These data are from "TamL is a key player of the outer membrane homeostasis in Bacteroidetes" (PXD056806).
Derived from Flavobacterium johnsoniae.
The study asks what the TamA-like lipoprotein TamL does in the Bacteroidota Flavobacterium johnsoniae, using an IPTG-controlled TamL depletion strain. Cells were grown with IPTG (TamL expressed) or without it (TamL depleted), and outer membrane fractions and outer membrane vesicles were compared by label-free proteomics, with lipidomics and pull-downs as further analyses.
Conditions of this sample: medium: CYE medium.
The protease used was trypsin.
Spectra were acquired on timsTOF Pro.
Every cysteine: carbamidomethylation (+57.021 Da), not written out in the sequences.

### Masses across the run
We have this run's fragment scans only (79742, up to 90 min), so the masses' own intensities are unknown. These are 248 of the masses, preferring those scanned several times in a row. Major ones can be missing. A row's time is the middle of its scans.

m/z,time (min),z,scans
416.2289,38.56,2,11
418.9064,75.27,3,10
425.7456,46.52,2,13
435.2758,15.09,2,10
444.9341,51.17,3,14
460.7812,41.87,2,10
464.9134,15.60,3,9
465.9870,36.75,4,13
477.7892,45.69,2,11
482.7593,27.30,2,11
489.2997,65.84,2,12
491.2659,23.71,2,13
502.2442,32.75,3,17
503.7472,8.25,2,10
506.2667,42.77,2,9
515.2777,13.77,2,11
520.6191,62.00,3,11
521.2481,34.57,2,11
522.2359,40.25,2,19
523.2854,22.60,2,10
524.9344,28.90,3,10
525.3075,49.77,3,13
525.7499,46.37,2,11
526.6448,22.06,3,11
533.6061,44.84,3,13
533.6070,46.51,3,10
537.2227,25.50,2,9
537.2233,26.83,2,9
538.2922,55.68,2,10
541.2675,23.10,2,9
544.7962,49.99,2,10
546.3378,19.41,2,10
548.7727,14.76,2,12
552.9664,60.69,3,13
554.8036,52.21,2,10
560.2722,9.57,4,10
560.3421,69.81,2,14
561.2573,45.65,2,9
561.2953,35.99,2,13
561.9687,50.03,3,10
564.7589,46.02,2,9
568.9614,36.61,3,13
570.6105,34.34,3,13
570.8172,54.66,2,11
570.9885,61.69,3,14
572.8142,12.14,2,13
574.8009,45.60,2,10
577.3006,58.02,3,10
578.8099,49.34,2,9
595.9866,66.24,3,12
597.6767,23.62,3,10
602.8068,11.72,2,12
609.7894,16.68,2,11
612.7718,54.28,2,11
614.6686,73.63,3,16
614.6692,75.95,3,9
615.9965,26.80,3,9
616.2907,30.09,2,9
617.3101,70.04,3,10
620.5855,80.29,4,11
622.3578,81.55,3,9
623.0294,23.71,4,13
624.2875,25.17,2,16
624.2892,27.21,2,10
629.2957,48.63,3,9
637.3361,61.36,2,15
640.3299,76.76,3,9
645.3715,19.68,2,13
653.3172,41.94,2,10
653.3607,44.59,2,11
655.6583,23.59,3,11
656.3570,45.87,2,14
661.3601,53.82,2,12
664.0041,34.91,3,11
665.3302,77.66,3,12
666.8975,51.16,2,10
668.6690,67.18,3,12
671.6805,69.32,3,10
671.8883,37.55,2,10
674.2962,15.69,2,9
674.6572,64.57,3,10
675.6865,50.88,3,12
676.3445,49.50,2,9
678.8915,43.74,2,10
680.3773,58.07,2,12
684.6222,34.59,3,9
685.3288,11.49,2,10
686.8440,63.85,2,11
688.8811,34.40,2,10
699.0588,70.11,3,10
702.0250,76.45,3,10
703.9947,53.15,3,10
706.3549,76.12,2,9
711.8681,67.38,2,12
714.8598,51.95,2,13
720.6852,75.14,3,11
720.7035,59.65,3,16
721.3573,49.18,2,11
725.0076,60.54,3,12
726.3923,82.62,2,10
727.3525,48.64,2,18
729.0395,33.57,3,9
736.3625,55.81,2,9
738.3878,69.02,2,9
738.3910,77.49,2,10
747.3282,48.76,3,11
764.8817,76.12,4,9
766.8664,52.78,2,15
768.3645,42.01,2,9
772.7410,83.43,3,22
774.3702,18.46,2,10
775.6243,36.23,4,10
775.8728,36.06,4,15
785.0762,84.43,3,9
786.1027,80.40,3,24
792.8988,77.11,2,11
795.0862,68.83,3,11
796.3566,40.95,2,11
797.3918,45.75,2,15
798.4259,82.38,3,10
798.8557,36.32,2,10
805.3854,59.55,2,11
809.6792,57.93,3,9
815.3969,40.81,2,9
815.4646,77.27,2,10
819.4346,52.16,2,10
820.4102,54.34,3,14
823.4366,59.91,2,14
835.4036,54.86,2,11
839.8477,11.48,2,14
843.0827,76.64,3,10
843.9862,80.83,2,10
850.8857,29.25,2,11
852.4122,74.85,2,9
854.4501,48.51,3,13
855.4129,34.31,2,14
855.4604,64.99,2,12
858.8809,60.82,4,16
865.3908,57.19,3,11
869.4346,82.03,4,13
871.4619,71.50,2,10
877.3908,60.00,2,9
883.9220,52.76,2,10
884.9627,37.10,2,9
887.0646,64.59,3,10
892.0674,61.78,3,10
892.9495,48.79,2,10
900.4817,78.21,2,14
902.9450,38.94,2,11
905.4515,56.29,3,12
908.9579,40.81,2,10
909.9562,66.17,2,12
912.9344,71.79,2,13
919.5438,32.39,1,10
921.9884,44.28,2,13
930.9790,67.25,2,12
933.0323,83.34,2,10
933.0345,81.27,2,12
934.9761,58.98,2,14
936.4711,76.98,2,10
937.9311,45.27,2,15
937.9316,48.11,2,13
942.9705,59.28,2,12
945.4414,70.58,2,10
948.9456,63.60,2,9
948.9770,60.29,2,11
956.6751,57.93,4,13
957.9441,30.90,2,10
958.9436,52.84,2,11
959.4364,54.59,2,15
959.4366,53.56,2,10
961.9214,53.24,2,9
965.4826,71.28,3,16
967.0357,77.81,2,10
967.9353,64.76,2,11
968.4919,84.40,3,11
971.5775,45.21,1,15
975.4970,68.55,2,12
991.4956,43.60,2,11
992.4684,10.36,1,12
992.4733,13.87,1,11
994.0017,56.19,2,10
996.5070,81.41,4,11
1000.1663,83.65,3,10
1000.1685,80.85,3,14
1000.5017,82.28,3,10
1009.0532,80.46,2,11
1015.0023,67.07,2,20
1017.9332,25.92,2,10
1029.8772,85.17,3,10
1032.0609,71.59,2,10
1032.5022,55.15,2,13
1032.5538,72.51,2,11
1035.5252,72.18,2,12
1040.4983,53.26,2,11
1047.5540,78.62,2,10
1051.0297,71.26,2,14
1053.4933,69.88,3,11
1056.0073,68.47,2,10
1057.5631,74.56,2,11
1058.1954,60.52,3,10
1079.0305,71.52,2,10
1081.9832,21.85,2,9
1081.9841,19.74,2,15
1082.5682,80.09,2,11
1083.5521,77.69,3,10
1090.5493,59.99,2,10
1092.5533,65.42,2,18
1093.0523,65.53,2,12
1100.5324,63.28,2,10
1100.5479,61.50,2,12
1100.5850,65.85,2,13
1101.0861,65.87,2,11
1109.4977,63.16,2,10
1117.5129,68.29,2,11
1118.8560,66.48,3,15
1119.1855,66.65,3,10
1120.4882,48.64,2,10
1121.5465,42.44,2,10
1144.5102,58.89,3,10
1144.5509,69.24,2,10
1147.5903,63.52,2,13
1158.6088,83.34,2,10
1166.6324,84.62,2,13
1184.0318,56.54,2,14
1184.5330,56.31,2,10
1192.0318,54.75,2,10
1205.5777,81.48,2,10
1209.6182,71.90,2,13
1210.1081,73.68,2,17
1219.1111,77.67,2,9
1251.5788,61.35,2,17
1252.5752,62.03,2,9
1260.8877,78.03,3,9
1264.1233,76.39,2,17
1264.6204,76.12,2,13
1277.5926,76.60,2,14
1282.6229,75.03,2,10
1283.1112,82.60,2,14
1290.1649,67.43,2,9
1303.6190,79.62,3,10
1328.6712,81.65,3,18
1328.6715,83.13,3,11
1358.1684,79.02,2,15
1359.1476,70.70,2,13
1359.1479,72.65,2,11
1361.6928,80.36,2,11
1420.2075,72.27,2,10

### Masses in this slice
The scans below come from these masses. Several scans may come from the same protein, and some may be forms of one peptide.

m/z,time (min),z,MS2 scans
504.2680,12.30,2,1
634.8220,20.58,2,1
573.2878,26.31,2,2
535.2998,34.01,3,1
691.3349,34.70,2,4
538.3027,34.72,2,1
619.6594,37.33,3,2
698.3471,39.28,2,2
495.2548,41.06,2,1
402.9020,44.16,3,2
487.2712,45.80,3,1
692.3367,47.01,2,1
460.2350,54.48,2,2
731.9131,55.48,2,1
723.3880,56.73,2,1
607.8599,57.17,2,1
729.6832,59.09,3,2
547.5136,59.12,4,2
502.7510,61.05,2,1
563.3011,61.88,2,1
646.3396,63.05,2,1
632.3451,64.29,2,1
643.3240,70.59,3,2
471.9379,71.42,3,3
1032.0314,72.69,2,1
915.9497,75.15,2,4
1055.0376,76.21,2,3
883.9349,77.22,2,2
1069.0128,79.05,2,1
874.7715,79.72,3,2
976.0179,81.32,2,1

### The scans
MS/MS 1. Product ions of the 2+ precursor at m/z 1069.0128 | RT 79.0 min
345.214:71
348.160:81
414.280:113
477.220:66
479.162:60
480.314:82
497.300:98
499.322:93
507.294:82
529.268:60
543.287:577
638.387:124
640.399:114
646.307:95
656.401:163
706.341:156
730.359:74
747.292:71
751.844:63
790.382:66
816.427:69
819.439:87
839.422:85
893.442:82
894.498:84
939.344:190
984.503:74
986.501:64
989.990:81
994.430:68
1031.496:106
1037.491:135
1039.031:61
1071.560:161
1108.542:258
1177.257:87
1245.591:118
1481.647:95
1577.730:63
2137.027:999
Peak annotations: 543.287 y5, 706.341 y6, 1481.647 y11, 989.990 y16²⁺, 656.401 b7, 816.427 b8, 1245.591 b11, 1031.496 y17-H2O²⁺, 638.387 b7-H2O, 984.503 b9-H2O, 1577.730 b13-NH3, 2137.027 precursor
Match: GTIGTLICWDQWYPEAAR (confidence 90%)
Protein: Nitrilase/cyanide hydratase and apolipoprotein N-acyltransferase (Fjoh_3416, A5FEE2)

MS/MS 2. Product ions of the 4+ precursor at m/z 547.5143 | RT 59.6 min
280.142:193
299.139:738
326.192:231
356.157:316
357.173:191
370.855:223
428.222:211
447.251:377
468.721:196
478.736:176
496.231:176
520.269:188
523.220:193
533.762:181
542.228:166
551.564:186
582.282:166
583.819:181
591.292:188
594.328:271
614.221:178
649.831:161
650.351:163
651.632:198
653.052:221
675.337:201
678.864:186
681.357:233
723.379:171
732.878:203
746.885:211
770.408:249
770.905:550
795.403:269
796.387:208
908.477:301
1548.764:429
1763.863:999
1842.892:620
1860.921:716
Peak annotations: 447.251 y4, 594.328 y5, 681.357 y6, 795.403 y7, 908.477 y8, 649.831 y11²⁺, 1548.764 y13, 1763.863 y15, 1860.921 y16, 675.337 y17³⁺, 583.819 y10-NH3²⁺, 1842.892 y16-H2O, 299.139 a2
Match: YYPNTSYDKFINSFDGKK (confidence 99%)
Protein: Multifunctional fusion protein (secDF, Q5I6C2)

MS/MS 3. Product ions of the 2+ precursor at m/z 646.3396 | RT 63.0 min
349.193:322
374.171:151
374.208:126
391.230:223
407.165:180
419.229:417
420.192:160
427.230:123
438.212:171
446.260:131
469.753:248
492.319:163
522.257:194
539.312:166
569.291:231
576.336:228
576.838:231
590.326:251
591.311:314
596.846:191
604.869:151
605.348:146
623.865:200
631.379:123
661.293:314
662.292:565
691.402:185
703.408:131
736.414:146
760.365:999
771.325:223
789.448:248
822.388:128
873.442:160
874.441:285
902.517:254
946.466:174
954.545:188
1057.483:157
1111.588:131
Peak annotations: 661.293 y5, 760.365 y6, 873.442 y7, 419.229 b4, 631.379 b6
Match: SIFAIVNEQDR (confidence 90%)
Protein: Flavin-dependent oxidoreductase, luciferase family (Includes alkanesulfonate monooxygenase SsuD and methylene tetrahydromethanopterin reductase) (SAMN05444388_104390, A0A1M5N213)

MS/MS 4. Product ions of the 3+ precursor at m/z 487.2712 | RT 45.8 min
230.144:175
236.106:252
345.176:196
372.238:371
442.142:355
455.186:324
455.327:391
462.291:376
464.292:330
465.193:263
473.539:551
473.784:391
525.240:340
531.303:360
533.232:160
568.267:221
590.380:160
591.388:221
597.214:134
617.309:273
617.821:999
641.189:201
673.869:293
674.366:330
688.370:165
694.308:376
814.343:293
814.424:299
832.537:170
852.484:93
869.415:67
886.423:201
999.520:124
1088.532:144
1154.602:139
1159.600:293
Peak annotations: 462.291 y4, 590.380 y5, 473.784 y8²⁺, 531.303 y9²⁺, 617.309 y11²⁺, 673.869 y12²⁺, 1159.600 y10-NH3, 674.366 y12²⁺ M+1
Match: ILGDDDQLKITTK (confidence 99%)
Protein: Multifunctional fusion protein (secDF, Q5I6C2)

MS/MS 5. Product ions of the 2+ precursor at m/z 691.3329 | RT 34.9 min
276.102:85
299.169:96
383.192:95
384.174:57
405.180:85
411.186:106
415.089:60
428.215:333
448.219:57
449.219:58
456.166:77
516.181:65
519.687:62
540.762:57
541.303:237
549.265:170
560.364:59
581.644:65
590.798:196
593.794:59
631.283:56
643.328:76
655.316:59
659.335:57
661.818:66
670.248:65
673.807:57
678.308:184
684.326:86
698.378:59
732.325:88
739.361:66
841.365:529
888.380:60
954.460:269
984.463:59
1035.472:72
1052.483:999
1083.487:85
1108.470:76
Peak annotations: 448.219 y4, 549.265 y5, 678.308 y6, 841.365 y7, 954.460 y8, 1083.487 y9, 299.169 b3, 428.215 b4, 541.303 b5, 411.186 b4-NH3
Match: LNAEIYETDASR (confidence 50%); INAEIYETDASR (confidence 50%)
I/L variants: identical fragment masses.
Protein: Amidohydrolase (SAMN05444388_10273, A0A1M5IFA1)

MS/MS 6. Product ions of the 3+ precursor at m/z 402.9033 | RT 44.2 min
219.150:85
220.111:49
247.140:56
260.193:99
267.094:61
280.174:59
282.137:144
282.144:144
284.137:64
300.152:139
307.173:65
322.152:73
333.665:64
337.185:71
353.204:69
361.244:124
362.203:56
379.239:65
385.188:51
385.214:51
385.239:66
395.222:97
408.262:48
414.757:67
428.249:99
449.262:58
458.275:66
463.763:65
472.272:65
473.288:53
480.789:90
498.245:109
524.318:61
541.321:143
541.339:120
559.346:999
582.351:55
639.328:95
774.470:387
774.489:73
Peak annotations: 260.193 y2, 361.244 y3, 559.346 y5, 280.174 y5²⁺, 774.470 y7, 247.140 b2, 541.339 y5-H2O, 472.272 y8-NH3²⁺, 219.150 a2, 282.144 internal PTT-H2O, 300.152 internal PTT, 428.249 internal KPTT
Match: FVWSKPTTIK (confidence 99%)
Protein: Multifunctional fusion protein (secDF, Q5I6C2)

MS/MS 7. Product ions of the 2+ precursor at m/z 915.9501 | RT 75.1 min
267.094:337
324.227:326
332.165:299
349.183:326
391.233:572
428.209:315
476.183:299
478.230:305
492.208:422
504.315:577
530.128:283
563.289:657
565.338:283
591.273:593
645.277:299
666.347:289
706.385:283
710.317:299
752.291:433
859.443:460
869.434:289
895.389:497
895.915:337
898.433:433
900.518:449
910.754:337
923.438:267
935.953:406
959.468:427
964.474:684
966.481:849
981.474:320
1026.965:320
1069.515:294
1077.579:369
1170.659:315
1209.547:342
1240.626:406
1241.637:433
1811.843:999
Peak annotations: 391.233 y3, 504.315 y4, 706.385 y6, 964.474 y9, 1240.626 y11, 428.209 b4, 591.273 b5, 981.474 b8, 478.230 internal YLNS, 1241.637 y11 M+1
Match: DVVNYYLNSGSDIFPK (confidence 90%)
Protein: Phosphoenolpyruvate carboxylase (SAMN05444388_11547, A0A1M5UYW8)

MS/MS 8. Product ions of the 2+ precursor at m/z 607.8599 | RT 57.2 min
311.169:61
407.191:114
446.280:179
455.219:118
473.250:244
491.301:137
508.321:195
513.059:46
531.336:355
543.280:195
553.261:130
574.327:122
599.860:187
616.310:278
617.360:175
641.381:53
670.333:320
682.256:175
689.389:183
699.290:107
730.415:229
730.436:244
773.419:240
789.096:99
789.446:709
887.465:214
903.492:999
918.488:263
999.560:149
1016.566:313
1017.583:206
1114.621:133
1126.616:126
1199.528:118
Peak annotations: 617.360 y5, 789.446 y7, 903.492 y8, 1016.566 y9, 999.560 y9-NH3
Match: VVINTASELIR (confidence 90%)
Protein: phosphoglycolate phosphatase (Fjoh_1395, A5FK46)

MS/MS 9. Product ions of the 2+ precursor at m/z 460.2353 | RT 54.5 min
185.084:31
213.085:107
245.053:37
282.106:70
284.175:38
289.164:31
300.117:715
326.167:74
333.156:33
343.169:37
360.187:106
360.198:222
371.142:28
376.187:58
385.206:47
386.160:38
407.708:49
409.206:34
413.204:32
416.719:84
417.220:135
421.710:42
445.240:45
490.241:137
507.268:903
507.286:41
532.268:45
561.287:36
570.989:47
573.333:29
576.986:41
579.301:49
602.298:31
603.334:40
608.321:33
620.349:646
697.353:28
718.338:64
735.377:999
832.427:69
Peak annotations: 289.164 y2, 360.198 y3, 507.268 y4, 620.349 y5, 735.377 y6, 832.427 y7, 416.719 y7²⁺, 300.117 b3, 413.204 b4, 343.169 y3-NH3, 490.241 y4-NH3, 603.334 y5-NH3, 718.338 y6-NH3, 407.708 y7-H2O²⁺, 282.106 b3-H2O, 385.206 a4, 213.085 internal PD, 333.156 internal FAN, 376.187 internal DIF
Match: SPDIFANR (confidence 99%)
Protein: Multifunctional fusion protein (secDF, Q5I6C2)

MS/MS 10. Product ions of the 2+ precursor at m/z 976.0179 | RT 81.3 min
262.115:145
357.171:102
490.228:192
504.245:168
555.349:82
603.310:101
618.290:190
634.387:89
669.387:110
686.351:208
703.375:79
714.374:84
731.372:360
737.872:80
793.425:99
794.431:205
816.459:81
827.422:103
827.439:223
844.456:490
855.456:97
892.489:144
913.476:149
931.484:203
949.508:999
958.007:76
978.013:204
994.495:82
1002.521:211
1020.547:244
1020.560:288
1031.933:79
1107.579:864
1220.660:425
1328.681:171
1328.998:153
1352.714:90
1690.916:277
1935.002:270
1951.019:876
Peak annotations: 793.425 y7, 892.489 y8, 949.508 y9, 1020.547 y10, 1107.579 y11, 1220.660 y12, 504.245 b4, 618.290 b5, 731.372 b6, 844.456 b7, 931.484 b8, 1002.521 b9, 827.422 b7-NH3, 913.476 b8-H2O, 703.375 a6, 816.459 a7, 1951.019 precursor
Match: FNIENLLSAGVTNQVFGK (confidence 99%)
Protein: Phosphoenolpyruvate carboxylase (SAMN05444388_11547, A0A1M5UYW8)

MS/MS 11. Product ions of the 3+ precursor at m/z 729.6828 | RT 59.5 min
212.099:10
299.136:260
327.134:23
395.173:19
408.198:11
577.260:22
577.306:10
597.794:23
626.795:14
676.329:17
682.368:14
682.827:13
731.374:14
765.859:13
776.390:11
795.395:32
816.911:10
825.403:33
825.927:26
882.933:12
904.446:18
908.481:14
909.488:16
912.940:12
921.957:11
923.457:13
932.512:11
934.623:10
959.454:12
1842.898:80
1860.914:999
The same neutral mass as scan 2, in a different charge state and at about the same time. Recurring here: scan 2's y7, y8 and y16.
Peak annotations: 795.395 y7, 908.481 y8, 731.374 y12²⁺, 825.403 y14²⁺, 1860.914 y16, 327.134 b2, 577.306 y5-NH3, 816.911 y14-NH3²⁺, 1842.898 y16-H2O, 921.957 y16-H2O²⁺, 299.136 a2, 909.488 y8 M+1
Match: YYPNTSYDKFINSFDGKK (confidence 90%)
Protein: Multifunctional fusion protein (secDF, Q5I6C2)

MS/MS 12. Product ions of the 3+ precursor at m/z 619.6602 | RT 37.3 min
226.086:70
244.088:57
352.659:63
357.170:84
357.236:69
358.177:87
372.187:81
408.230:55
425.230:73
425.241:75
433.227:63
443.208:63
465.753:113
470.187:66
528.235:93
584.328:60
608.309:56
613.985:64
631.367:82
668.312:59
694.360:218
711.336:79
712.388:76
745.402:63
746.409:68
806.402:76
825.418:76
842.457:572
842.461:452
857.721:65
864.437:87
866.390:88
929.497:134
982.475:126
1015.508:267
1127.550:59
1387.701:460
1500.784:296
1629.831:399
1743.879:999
Peak annotations: 631.367 y5, 745.402 y6, 842.461 y7, 929.497 y8, 1387.701 y12, 694.360 y12²⁺, 1500.784 y13, 1629.831 y14, 1743.879 y15, 357.170 b3, 712.388 b6, 1015.508 b9, 1127.550 y10-H2O, 806.402 y14-H2O²⁺, 613.985 precursor-NH3³⁺, 372.187 internal NKE, 470.187 internal PNEE
Match: INELNKESSPNEELIK (confidence 99%)
Protein: Phosphoenolpyruvate carboxylase (SAMN05444388_11547, A0A1M5UYW8)

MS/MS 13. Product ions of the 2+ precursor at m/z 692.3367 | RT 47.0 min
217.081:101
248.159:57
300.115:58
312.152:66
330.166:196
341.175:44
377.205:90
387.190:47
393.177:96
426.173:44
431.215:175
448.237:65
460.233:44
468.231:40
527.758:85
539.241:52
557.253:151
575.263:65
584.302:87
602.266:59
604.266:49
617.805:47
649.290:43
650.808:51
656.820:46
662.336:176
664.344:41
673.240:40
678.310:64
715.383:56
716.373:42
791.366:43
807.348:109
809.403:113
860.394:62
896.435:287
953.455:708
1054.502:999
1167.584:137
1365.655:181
Peak annotations: 248.159 y2, 377.205 y3, 448.237 y4, 662.336 y6, 809.403 y7, 896.435 y8, 953.455 y9, 1054.502 y10, 527.758 y10²⁺, 1167.584 y11, 584.302 y11²⁺, 217.081 b2, 330.166 b3, 431.215 b4, 575.263 b6, 468.231 y9-H2O²⁺, 312.152 b3-H2O, 557.253 b6-H2O, 393.177 internal TGSF
Match: SEITGSFDVAETK (confidence 99%)
Protein: Multifunctional fusion protein (secDF, Q5I6C2)

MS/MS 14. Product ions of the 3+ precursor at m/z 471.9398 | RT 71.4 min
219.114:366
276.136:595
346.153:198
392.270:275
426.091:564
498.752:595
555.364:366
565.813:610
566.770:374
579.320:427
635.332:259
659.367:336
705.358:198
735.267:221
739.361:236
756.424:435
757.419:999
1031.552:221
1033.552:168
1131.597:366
Peak annotations: 659.367 y5, 756.424 y6, 1031.552 y8, 565.813 y9²⁺
Match: VLAVFQPHLFSR (confidence 90%)
Protein: UDP-N-acetylmuramate--L-alanine ligase (murC, A5FIY4)

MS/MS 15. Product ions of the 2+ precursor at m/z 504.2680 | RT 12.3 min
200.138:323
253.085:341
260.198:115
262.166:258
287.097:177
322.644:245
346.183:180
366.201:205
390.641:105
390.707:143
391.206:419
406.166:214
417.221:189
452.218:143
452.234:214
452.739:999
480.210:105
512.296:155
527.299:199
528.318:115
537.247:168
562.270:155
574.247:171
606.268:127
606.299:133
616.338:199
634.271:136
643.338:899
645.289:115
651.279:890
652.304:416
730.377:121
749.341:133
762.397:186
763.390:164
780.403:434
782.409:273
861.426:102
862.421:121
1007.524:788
Peak annotations: 260.198 y2, 528.318 y5, 643.338 y6, 780.403 y7, 390.707 y7²⁺, 537.247 b5, 651.279 b6, 861.426 b8, 762.397 y7-H2O, 763.390 y7-NH3, 634.271 b6-NH3, 200.138 a2
Match: NLHDGNPIK (confidence 99%)
Protein: Phosphoenolpyruvate carboxylase (SAMN05444388_11547, A0A1M5UYW8)

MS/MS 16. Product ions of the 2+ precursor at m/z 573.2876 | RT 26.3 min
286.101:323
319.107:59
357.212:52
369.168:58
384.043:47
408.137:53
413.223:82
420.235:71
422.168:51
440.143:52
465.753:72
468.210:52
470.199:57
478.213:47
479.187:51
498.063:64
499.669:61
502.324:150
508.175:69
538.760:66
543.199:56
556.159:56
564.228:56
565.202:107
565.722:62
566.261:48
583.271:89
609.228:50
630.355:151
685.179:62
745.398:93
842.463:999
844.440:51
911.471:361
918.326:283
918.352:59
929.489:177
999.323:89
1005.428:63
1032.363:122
Relative to scan 12, the neutral mass is about 711.40 Da lighter. Shared peaks include scan 12's y6, y7 and y8.
Peak annotations: 502.324 y4, 745.398 y6, 842.463 y7, 929.489 y8, 413.223 y7-NH3²⁺, 911.471 y8-H2O, 286.101 b3-H2O, 583.271 internal PNEEL
Match: ESSPNEELIK (confidence 90%)
Protein: Phosphoenolpyruvate carboxylase (SAMN05444388_11547, A0A1M5UYW8)

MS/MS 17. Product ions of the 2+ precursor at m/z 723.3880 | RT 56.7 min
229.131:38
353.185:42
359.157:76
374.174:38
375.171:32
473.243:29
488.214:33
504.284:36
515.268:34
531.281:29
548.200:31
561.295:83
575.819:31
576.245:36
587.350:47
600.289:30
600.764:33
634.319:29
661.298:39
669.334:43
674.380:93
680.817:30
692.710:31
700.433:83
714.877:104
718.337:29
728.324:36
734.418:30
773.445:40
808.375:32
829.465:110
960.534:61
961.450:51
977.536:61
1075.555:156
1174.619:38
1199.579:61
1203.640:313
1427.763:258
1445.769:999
Peak annotations: 587.350 y5, 700.433 y6, 829.465 y7, 960.534 y8, 1075.555 y9, 1203.640 y10, 728.324 b6-H2O, 714.877 precursor-NH3²⁺, 1445.769 precursor, 374.174 internal MEL, 375.171 internal KDM, 488.214 internal MELN
Match: ELKDMELNNLVK (confidence 99%)
Protein: Transcriptional regulator, HxlR family (SAMN05444388_11210, A0A1M6ZP73)

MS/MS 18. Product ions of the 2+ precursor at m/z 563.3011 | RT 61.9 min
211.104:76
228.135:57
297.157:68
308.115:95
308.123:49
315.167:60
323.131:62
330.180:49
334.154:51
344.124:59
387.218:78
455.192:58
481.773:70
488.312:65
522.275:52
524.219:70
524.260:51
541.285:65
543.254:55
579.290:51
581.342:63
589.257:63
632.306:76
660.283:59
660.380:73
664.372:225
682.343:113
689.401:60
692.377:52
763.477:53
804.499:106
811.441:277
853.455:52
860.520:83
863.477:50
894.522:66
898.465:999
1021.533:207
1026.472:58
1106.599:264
Peak annotations: 664.372 y6, 811.441 y7, 898.465 y8, 228.135 b2, 315.167 b3, 297.157 b3-H2O, 308.123 internal GYS, 455.192 internal SFGY
Match: NISFGYSLPK (confidence 90%)
Protein: SusC-like TonB-dependent receptor (Fjoh_3802, A5FDB2)

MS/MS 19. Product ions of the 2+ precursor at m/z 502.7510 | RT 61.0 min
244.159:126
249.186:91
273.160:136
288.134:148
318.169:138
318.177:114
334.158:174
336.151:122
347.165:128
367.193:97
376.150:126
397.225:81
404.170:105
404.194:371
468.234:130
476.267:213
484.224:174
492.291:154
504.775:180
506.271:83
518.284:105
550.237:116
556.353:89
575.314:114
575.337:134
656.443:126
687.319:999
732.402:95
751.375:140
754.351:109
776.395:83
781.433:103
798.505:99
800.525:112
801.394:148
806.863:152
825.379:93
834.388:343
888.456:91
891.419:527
Peak annotations: 347.165 y3, 404.194 y4, 687.319 y6, 834.388 y7, 891.419 y8, 318.177 b3, 484.224 y5-NH3
Match: LGFWPGGDR (confidence 99%)
Protein: Phosphoenolpyruvate carboxylase (SAMN05444388_11547, A0A1M5UYW8)

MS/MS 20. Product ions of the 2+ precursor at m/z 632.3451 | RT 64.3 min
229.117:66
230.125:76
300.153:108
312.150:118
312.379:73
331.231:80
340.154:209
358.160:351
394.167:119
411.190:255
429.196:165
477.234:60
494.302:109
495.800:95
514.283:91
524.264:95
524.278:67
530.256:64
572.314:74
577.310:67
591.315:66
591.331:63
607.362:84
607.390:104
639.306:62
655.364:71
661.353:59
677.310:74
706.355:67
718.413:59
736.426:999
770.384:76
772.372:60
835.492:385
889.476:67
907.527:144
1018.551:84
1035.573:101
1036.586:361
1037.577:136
Peak annotations: 331.231 y3, 494.302 y4, 607.390 y5, 736.426 y6, 835.492 y7, 1035.573 y9, 229.117 b2, 358.160 b3, 429.196 b4, 770.384 b7, 718.413 y6-H2O, 1018.551 y9-NH3, 340.154 b3-H2O, 411.190 b4-H2O, 639.306 b6-H2O, 300.153 internal VEA, 477.234 internal ELYA
Match: EVEAVELYALK (confidence 99%)
Protein: Multifunctional fusion protein (secDF, Q5I6C2)

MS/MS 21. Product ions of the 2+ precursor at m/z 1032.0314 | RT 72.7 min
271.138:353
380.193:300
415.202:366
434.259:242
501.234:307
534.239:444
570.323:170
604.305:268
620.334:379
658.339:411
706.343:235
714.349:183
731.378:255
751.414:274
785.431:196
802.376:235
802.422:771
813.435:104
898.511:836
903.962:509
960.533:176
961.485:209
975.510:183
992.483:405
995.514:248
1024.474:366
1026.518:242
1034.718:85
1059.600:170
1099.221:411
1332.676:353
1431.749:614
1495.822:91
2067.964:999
Peak annotations: 898.511 y10, 1332.676 y14, 1431.749 y15, 731.378 b7, 802.422 b8, 658.339 y14-NH3²⁺, 714.349 b7-NH3
Match: ATTMQVVADTFPAGTLSGAPK (confidence 60%)
Protein: Anthranilate synthase component 1 (BKM63_00465, A0A1J7BYM8), if the peptide is right

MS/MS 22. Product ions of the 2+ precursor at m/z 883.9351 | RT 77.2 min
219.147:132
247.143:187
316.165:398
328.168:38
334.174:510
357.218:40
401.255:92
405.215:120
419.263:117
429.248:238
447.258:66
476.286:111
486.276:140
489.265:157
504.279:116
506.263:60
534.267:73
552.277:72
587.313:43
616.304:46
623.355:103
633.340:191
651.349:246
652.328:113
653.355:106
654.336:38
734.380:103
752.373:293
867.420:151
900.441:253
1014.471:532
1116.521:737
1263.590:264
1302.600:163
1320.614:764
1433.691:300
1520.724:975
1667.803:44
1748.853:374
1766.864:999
Peak annotations: 489.265 y4, 652.328 y5, 900.441 y7, 1116.521 y9, 1263.590 y10, 1320.614 y11, 1433.691 y12, 1520.724 y13, 1667.803 y14, 247.143 b2, 334.174 b3, 447.258 b4, 504.279 b5, 651.349 b6, 867.420 b8, 1302.600 y11-H2O, 316.165 b3-H2O, 429.248 b4-H2O, 486.276 b5-H2O, 633.340 b6-H2O, 734.380 b7-H2O, 219.147 a2, 419.263 a4, 476.286 a5, 623.355 a6, 1766.864 precursor, 405.215 internal FSLG
Match: VFSLGFTDFTYNEVK (confidence 99%)
Protein: Multifunctional fusion protein (secDF, Q5I6C2)

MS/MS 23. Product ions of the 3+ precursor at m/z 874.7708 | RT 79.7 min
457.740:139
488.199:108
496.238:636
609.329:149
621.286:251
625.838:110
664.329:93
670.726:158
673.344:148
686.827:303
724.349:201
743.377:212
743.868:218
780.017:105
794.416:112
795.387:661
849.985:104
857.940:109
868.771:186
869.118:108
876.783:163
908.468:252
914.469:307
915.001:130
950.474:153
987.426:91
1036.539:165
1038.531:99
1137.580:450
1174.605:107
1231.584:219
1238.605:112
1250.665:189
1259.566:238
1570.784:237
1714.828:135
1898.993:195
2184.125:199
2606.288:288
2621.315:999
Peak annotations: 496.238 y4, 609.329 y5, 724.349 y6, 795.387 y7, 908.468 y8, 1036.539 y9, 1137.580 y10, 1250.665 y11, 625.838 y11²⁺, 1259.566 b11, 686.827 b12²⁺, 743.377 b13²⁺, 1714.828 b15, 857.940 b15²⁺, 914.469 b16²⁺, 1898.993 b17, 2184.125 b20, 1238.605 b22²⁺, 621.286 b11-H2O²⁺, 1231.584 a11, 868.771 precursor-H2O³⁺, 869.118 precursor-NH3³⁺, 488.199 internal EETQ
Match: EKNELSAEETQILTQLADLGYEK (confidence 99%)
Protein: Phosphoenolpyruvate carboxylase (SAMN05444388_11547, A0A1M5UYW8)

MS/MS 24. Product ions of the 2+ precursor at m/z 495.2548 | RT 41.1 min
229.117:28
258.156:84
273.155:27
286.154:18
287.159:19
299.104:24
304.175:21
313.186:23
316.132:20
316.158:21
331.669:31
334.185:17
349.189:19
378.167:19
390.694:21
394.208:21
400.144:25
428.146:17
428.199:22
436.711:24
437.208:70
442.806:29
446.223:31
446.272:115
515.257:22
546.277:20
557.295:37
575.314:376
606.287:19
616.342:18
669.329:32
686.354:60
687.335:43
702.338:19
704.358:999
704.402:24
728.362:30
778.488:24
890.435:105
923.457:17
Peak annotations: 446.272 y4, 575.314 y5, 704.358 y6, 890.435 y7, 286.154 b2, 316.158 y3-NH3, 687.335 y6-NH3, 436.711 y7-H2O²⁺, 437.208 y7-NH3²⁺, 258.156 a2
Match: VWEELTGR (confidence 99%)
Protein: Multifunctional fusion protein (secDF, Q5I6C2)

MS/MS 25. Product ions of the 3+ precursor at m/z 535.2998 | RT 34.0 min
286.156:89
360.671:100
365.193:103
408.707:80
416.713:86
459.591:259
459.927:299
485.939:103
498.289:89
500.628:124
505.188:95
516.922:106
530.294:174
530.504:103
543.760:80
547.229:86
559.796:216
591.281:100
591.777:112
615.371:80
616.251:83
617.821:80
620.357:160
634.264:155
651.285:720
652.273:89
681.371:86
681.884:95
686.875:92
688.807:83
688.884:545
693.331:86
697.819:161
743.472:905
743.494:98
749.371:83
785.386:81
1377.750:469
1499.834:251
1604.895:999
Peak annotations: 743.472 y6, 620.357 y11²⁺, 688.884 y12²⁺, 459.591 y12³⁺, 365.193 b3, 651.285 b6, 634.264 b6-NH3, 543.760 b10-NH3²⁺, 459.927 y12³⁺ M+1
Match: NLHDGNPIKNQLIK (confidence 90%)
Protein: Phosphoenolpyruvate carboxylase (SAMN05444388_11547, A0A1M5UYW8)

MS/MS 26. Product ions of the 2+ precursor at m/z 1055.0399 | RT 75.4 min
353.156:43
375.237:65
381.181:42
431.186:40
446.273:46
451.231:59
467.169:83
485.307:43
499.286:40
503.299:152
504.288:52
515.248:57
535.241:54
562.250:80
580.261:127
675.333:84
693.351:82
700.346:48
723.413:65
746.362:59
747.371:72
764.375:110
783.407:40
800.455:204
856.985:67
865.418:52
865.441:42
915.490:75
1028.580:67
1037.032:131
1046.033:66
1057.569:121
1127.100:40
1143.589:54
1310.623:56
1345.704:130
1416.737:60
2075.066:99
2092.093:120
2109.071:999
Peak annotations: 375.237 y3, 446.273 y4, 503.299 y5, 800.455 y8, 915.490 y9, 1028.580 y10, 1143.589 y11, 1345.704 y13, 1416.737 y14, 467.169 b4, 580.261 b5, 693.351 b6, 764.375 b7, 865.441 b8, 700.346 y14-NH3²⁺, 562.250 b5-H2O, 675.333 b6-H2O, 746.362 b7-H2O, 1046.033 precursor-H2O²⁺, 2109.071 precursor
Match: YSTDLLATTDLDPTVGALSR (confidence 99%)
Protein: SusC-like TonB-dependent receptor (Fjoh_3802, A5FDB2)

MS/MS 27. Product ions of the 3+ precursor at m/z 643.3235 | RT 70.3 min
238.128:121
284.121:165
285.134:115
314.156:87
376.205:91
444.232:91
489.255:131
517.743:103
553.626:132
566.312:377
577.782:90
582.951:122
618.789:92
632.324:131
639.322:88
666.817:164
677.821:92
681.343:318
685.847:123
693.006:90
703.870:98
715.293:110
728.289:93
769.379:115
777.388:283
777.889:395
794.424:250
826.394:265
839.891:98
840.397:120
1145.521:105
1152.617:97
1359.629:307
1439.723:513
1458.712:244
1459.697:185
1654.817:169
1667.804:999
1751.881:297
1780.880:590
Peak annotations: 566.312 y4, 681.343 y5, 794.424 y6, 1152.617 y9, 1439.723 y12, 777.388 y13²⁺, 1667.804 y14, 1780.880 y15, 489.255 b4, 632.324 y10-H2O²⁺, 1458.712 b13-NH3, 777.889 y13²⁺ M+1
Match: FLNNASETEKIDLMFR (confidence 99%)
Protein: Phosphoenolpyruvate carboxylase (SAMN05444388_11547, A0A1M5UYW8)

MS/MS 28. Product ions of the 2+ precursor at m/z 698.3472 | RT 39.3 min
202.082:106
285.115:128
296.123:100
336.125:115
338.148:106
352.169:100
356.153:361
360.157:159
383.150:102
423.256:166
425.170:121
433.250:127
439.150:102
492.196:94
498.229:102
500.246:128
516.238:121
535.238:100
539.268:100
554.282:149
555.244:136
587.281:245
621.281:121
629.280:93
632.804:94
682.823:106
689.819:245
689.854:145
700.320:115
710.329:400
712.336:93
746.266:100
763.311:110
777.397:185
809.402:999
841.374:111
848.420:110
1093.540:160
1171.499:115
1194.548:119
Peak annotations: 423.256 y3, 710.329 y6, 809.402 y7, 1093.540 y10, 202.082 b2, 587.281 b6, 632.804 y12-NH3²⁺, 285.115 b3-H2O, 356.153 b4-H2O, 841.374 b9-NH3, 689.819 precursor-NH3²⁺
Match: NSTANVVDGDYIK (confidence 90%)
Protein: SusC-like TonB-dependent receptor (Fjoh_3802, A5FDB2)

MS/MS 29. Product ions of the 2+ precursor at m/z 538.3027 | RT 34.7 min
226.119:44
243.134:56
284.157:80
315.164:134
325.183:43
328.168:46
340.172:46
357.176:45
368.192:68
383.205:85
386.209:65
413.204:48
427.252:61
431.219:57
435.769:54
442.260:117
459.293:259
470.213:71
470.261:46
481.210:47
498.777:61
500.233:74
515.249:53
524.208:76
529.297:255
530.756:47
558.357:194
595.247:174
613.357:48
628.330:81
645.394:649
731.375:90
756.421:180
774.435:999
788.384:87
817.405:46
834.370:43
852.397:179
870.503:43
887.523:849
Peak annotations: 459.293 y4, 558.357 y5, 645.394 y6, 774.435 y7, 887.523 y8, 431.219 b4, 442.260 y4-NH3, 756.421 y7-H2O, 870.503 y8-NH3, 284.157 b3-H2O, 413.204 b4-H2O, 500.233 b5-H2O, 529.297 precursor-H2O²⁺, 243.134 internal LE, 315.164 internal SVQ
Match: STLESVQAIK (confidence 99%)
Protein: Phosphoenolpyruvate carboxylase (SAMN05444388_11547, A0A1M5UYW8)

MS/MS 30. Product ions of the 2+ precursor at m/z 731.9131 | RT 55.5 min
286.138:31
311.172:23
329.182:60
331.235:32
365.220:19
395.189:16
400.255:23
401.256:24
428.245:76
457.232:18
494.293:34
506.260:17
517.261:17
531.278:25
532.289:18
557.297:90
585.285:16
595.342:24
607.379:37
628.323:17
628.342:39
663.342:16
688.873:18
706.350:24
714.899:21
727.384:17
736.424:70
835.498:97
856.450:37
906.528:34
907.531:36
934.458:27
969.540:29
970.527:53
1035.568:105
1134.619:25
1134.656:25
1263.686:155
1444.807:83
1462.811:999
Relative to scan 20, the neutral mass is about 199.14 Da heavier. The peaks in common include scan 20's y3, y4, y5, y6, y7 and y9. Moved by the same mass: scan 20's b2 to 428.245 (b4 here), b3 to 557.297 (b5 here), b4 to 628.323 (b6 here), b7 to 969.540 (b9 here).
Peak annotations: 331.235 y3, 494.293 y4, 607.379 y5, 736.424 y6, 835.498 y7, 906.528 y8, 1035.568 y9, 1134.656 y10, 1263.686 y11, 329.182 b3, 428.245 b4, 557.297 b5, 628.323 b6, 856.450 b8, 969.540 b9, 311.172 b3-H2O, 400.255 a4, 1462.811 precursor, 907.531 y8 M+1
Match: AKEVEAVELYALK (confidence 99%)
Protein: Multifunctional fusion protein (secDF, Q5I6C2)

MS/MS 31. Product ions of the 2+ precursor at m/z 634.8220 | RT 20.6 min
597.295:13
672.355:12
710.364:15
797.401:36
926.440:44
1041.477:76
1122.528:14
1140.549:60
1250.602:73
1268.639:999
Peak annotations: 597.295 y5, 710.364 y6, 797.401 y7, 926.440 y8, 1041.477 y9, 1140.549 y10, 672.355 b6, 1122.528 b10, 1268.639 precursor
Match: KVDESIESAYK (confidence 99%)
Protein: Multifunctional fusion protein (secDF, Q5I6C2)

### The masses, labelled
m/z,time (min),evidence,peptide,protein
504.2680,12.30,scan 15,NLHDGNPIK,Phosphoenolpyruvate carboxylase (A0A1M5UYW8)
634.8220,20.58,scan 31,KVDESIESAYK,secDF
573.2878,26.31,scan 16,ESSPNEELIK,Phosphoenolpyruvate carboxylase (A0A1M5UYW8)
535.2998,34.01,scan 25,NLHDGNPIKNQLIK,Phosphoenolpyruvate carboxylase (A0A1M5UYW8)
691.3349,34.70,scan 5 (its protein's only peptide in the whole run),LNAEIYETDASR (I or L uncertain),Amidohydrolase (A0A1M5IFA1) (rests on one peptide)
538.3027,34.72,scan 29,STLESVQAIK,Phosphoenolpyruvate carboxylase (A0A1M5UYW8)
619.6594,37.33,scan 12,INELNKESSPNEELIK,Phosphoenolpyruvate carboxylase (A0A1M5UYW8)
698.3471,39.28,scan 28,NSTANVVDGDYIK,SusC-like TonB-dependent receptor (A5FDB2)
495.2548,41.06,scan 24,VWEELTGR,secDF
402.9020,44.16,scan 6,FVWSKPTTIK,secDF
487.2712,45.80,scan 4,ILGDDDQLKITTK,secDF
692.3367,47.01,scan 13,SEITGSFDVAETK,secDF
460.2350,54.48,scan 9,SPDIFANR,secDF
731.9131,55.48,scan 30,AKEVEAVELYALK,secDF
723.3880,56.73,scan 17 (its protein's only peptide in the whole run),ELKDMELNNLVK,"Transcriptional regulator, HxlR family (A0A1M6ZP73) (rests on one peptide)"
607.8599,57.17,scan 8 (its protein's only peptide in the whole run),VVINTASELIR,phosphoglycolate phosphatase (A5FK46) (rests on one peptide)
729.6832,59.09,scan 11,YYPNTSYDKFINSFDGKK,secDF
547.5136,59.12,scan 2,YYPNTSYDKFINSFDGKK,secDF
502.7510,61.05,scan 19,LGFWPGGDR,Phosphoenolpyruvate carboxylase (A0A1M5UYW8)
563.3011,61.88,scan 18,NISFGYSLPK,SusC-like TonB-dependent receptor (A5FDB2)
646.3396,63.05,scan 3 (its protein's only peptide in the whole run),SIFAIVNEQDR,"Flavin-dependent oxidoreductase, luciferase family (Includes alkanesulfonate monooxygenase SsuD and methylene tetrahydromethanopterin reductase) (A0A1M5N213) (rests on one peptide)"
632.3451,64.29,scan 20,EVEAVELYALK,secDF
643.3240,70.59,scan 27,FLNNASETEKIDLMFR,Phosphoenolpyruvate carboxylase (A0A1M5UYW8)
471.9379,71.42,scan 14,VLAVFQPHLFSR,murC
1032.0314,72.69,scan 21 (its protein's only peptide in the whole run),ATTMQVVADTFPAGTLSGAPK (uncertain),"Anthranilate synthase component 1 (A0A1J7BYM8), if the peptide is right (rests on one peptide)"
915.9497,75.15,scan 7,DVVNYYLNSGSDIFPK,Phosphoenolpyruvate carboxylase (A0A1M5UYW8)
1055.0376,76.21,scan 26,YSTDLLATTDLDPTVGALSR,SusC-like TonB-dependent receptor (A5FDB2)
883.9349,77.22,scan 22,VFSLGFTDFTYNEVK,secDF
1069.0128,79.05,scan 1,GTIGTLICWDQWYPEAAR,Nitrilase/cyanide hydratase and apolipoprotein N-acyltransferase (A5FEE2)
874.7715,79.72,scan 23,EKNELSAEETQILTQLADLGYEK,Phosphoenolpyruvate carboxylase (A0A1M5UYW8)
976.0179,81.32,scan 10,FNIENLLSAGVTNQVFGK,Phosphoenolpyruvate carboxylase (A0A1M5UYW8)

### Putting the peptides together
- Scans 2, 4, 6, 9, 11, 13, 20, 22, 24, 30 and 31: 10 peptides of Multifunctional fusion protein (secDF, Q5I6C2). These scans cover residues 58-72, 147-154, 178-188, 343-352, 356-368, 408-415, 447-459, 740-752 and 777-794 of its 991 residues.
- Scans 7, 10, 12, 15, 16, 19, 23, 25, 27 and 29: 10 peptides of Phosphoenolpyruvate carboxylase (SAMN05444388_11547, A0A1M5UYW8). These scans cover residues 68-83, 224-246, 372-387, 420-429, 604-644 and 825-840 of its 861 residues.
- Scans 18, 26 and 28: 3 peptides of SusC-like TonB-dependent receptor (Fjoh_3802, A5FDB2). These scans cover residues 903-922, 1129-1141 and 1144-1153 of its 1211 residues.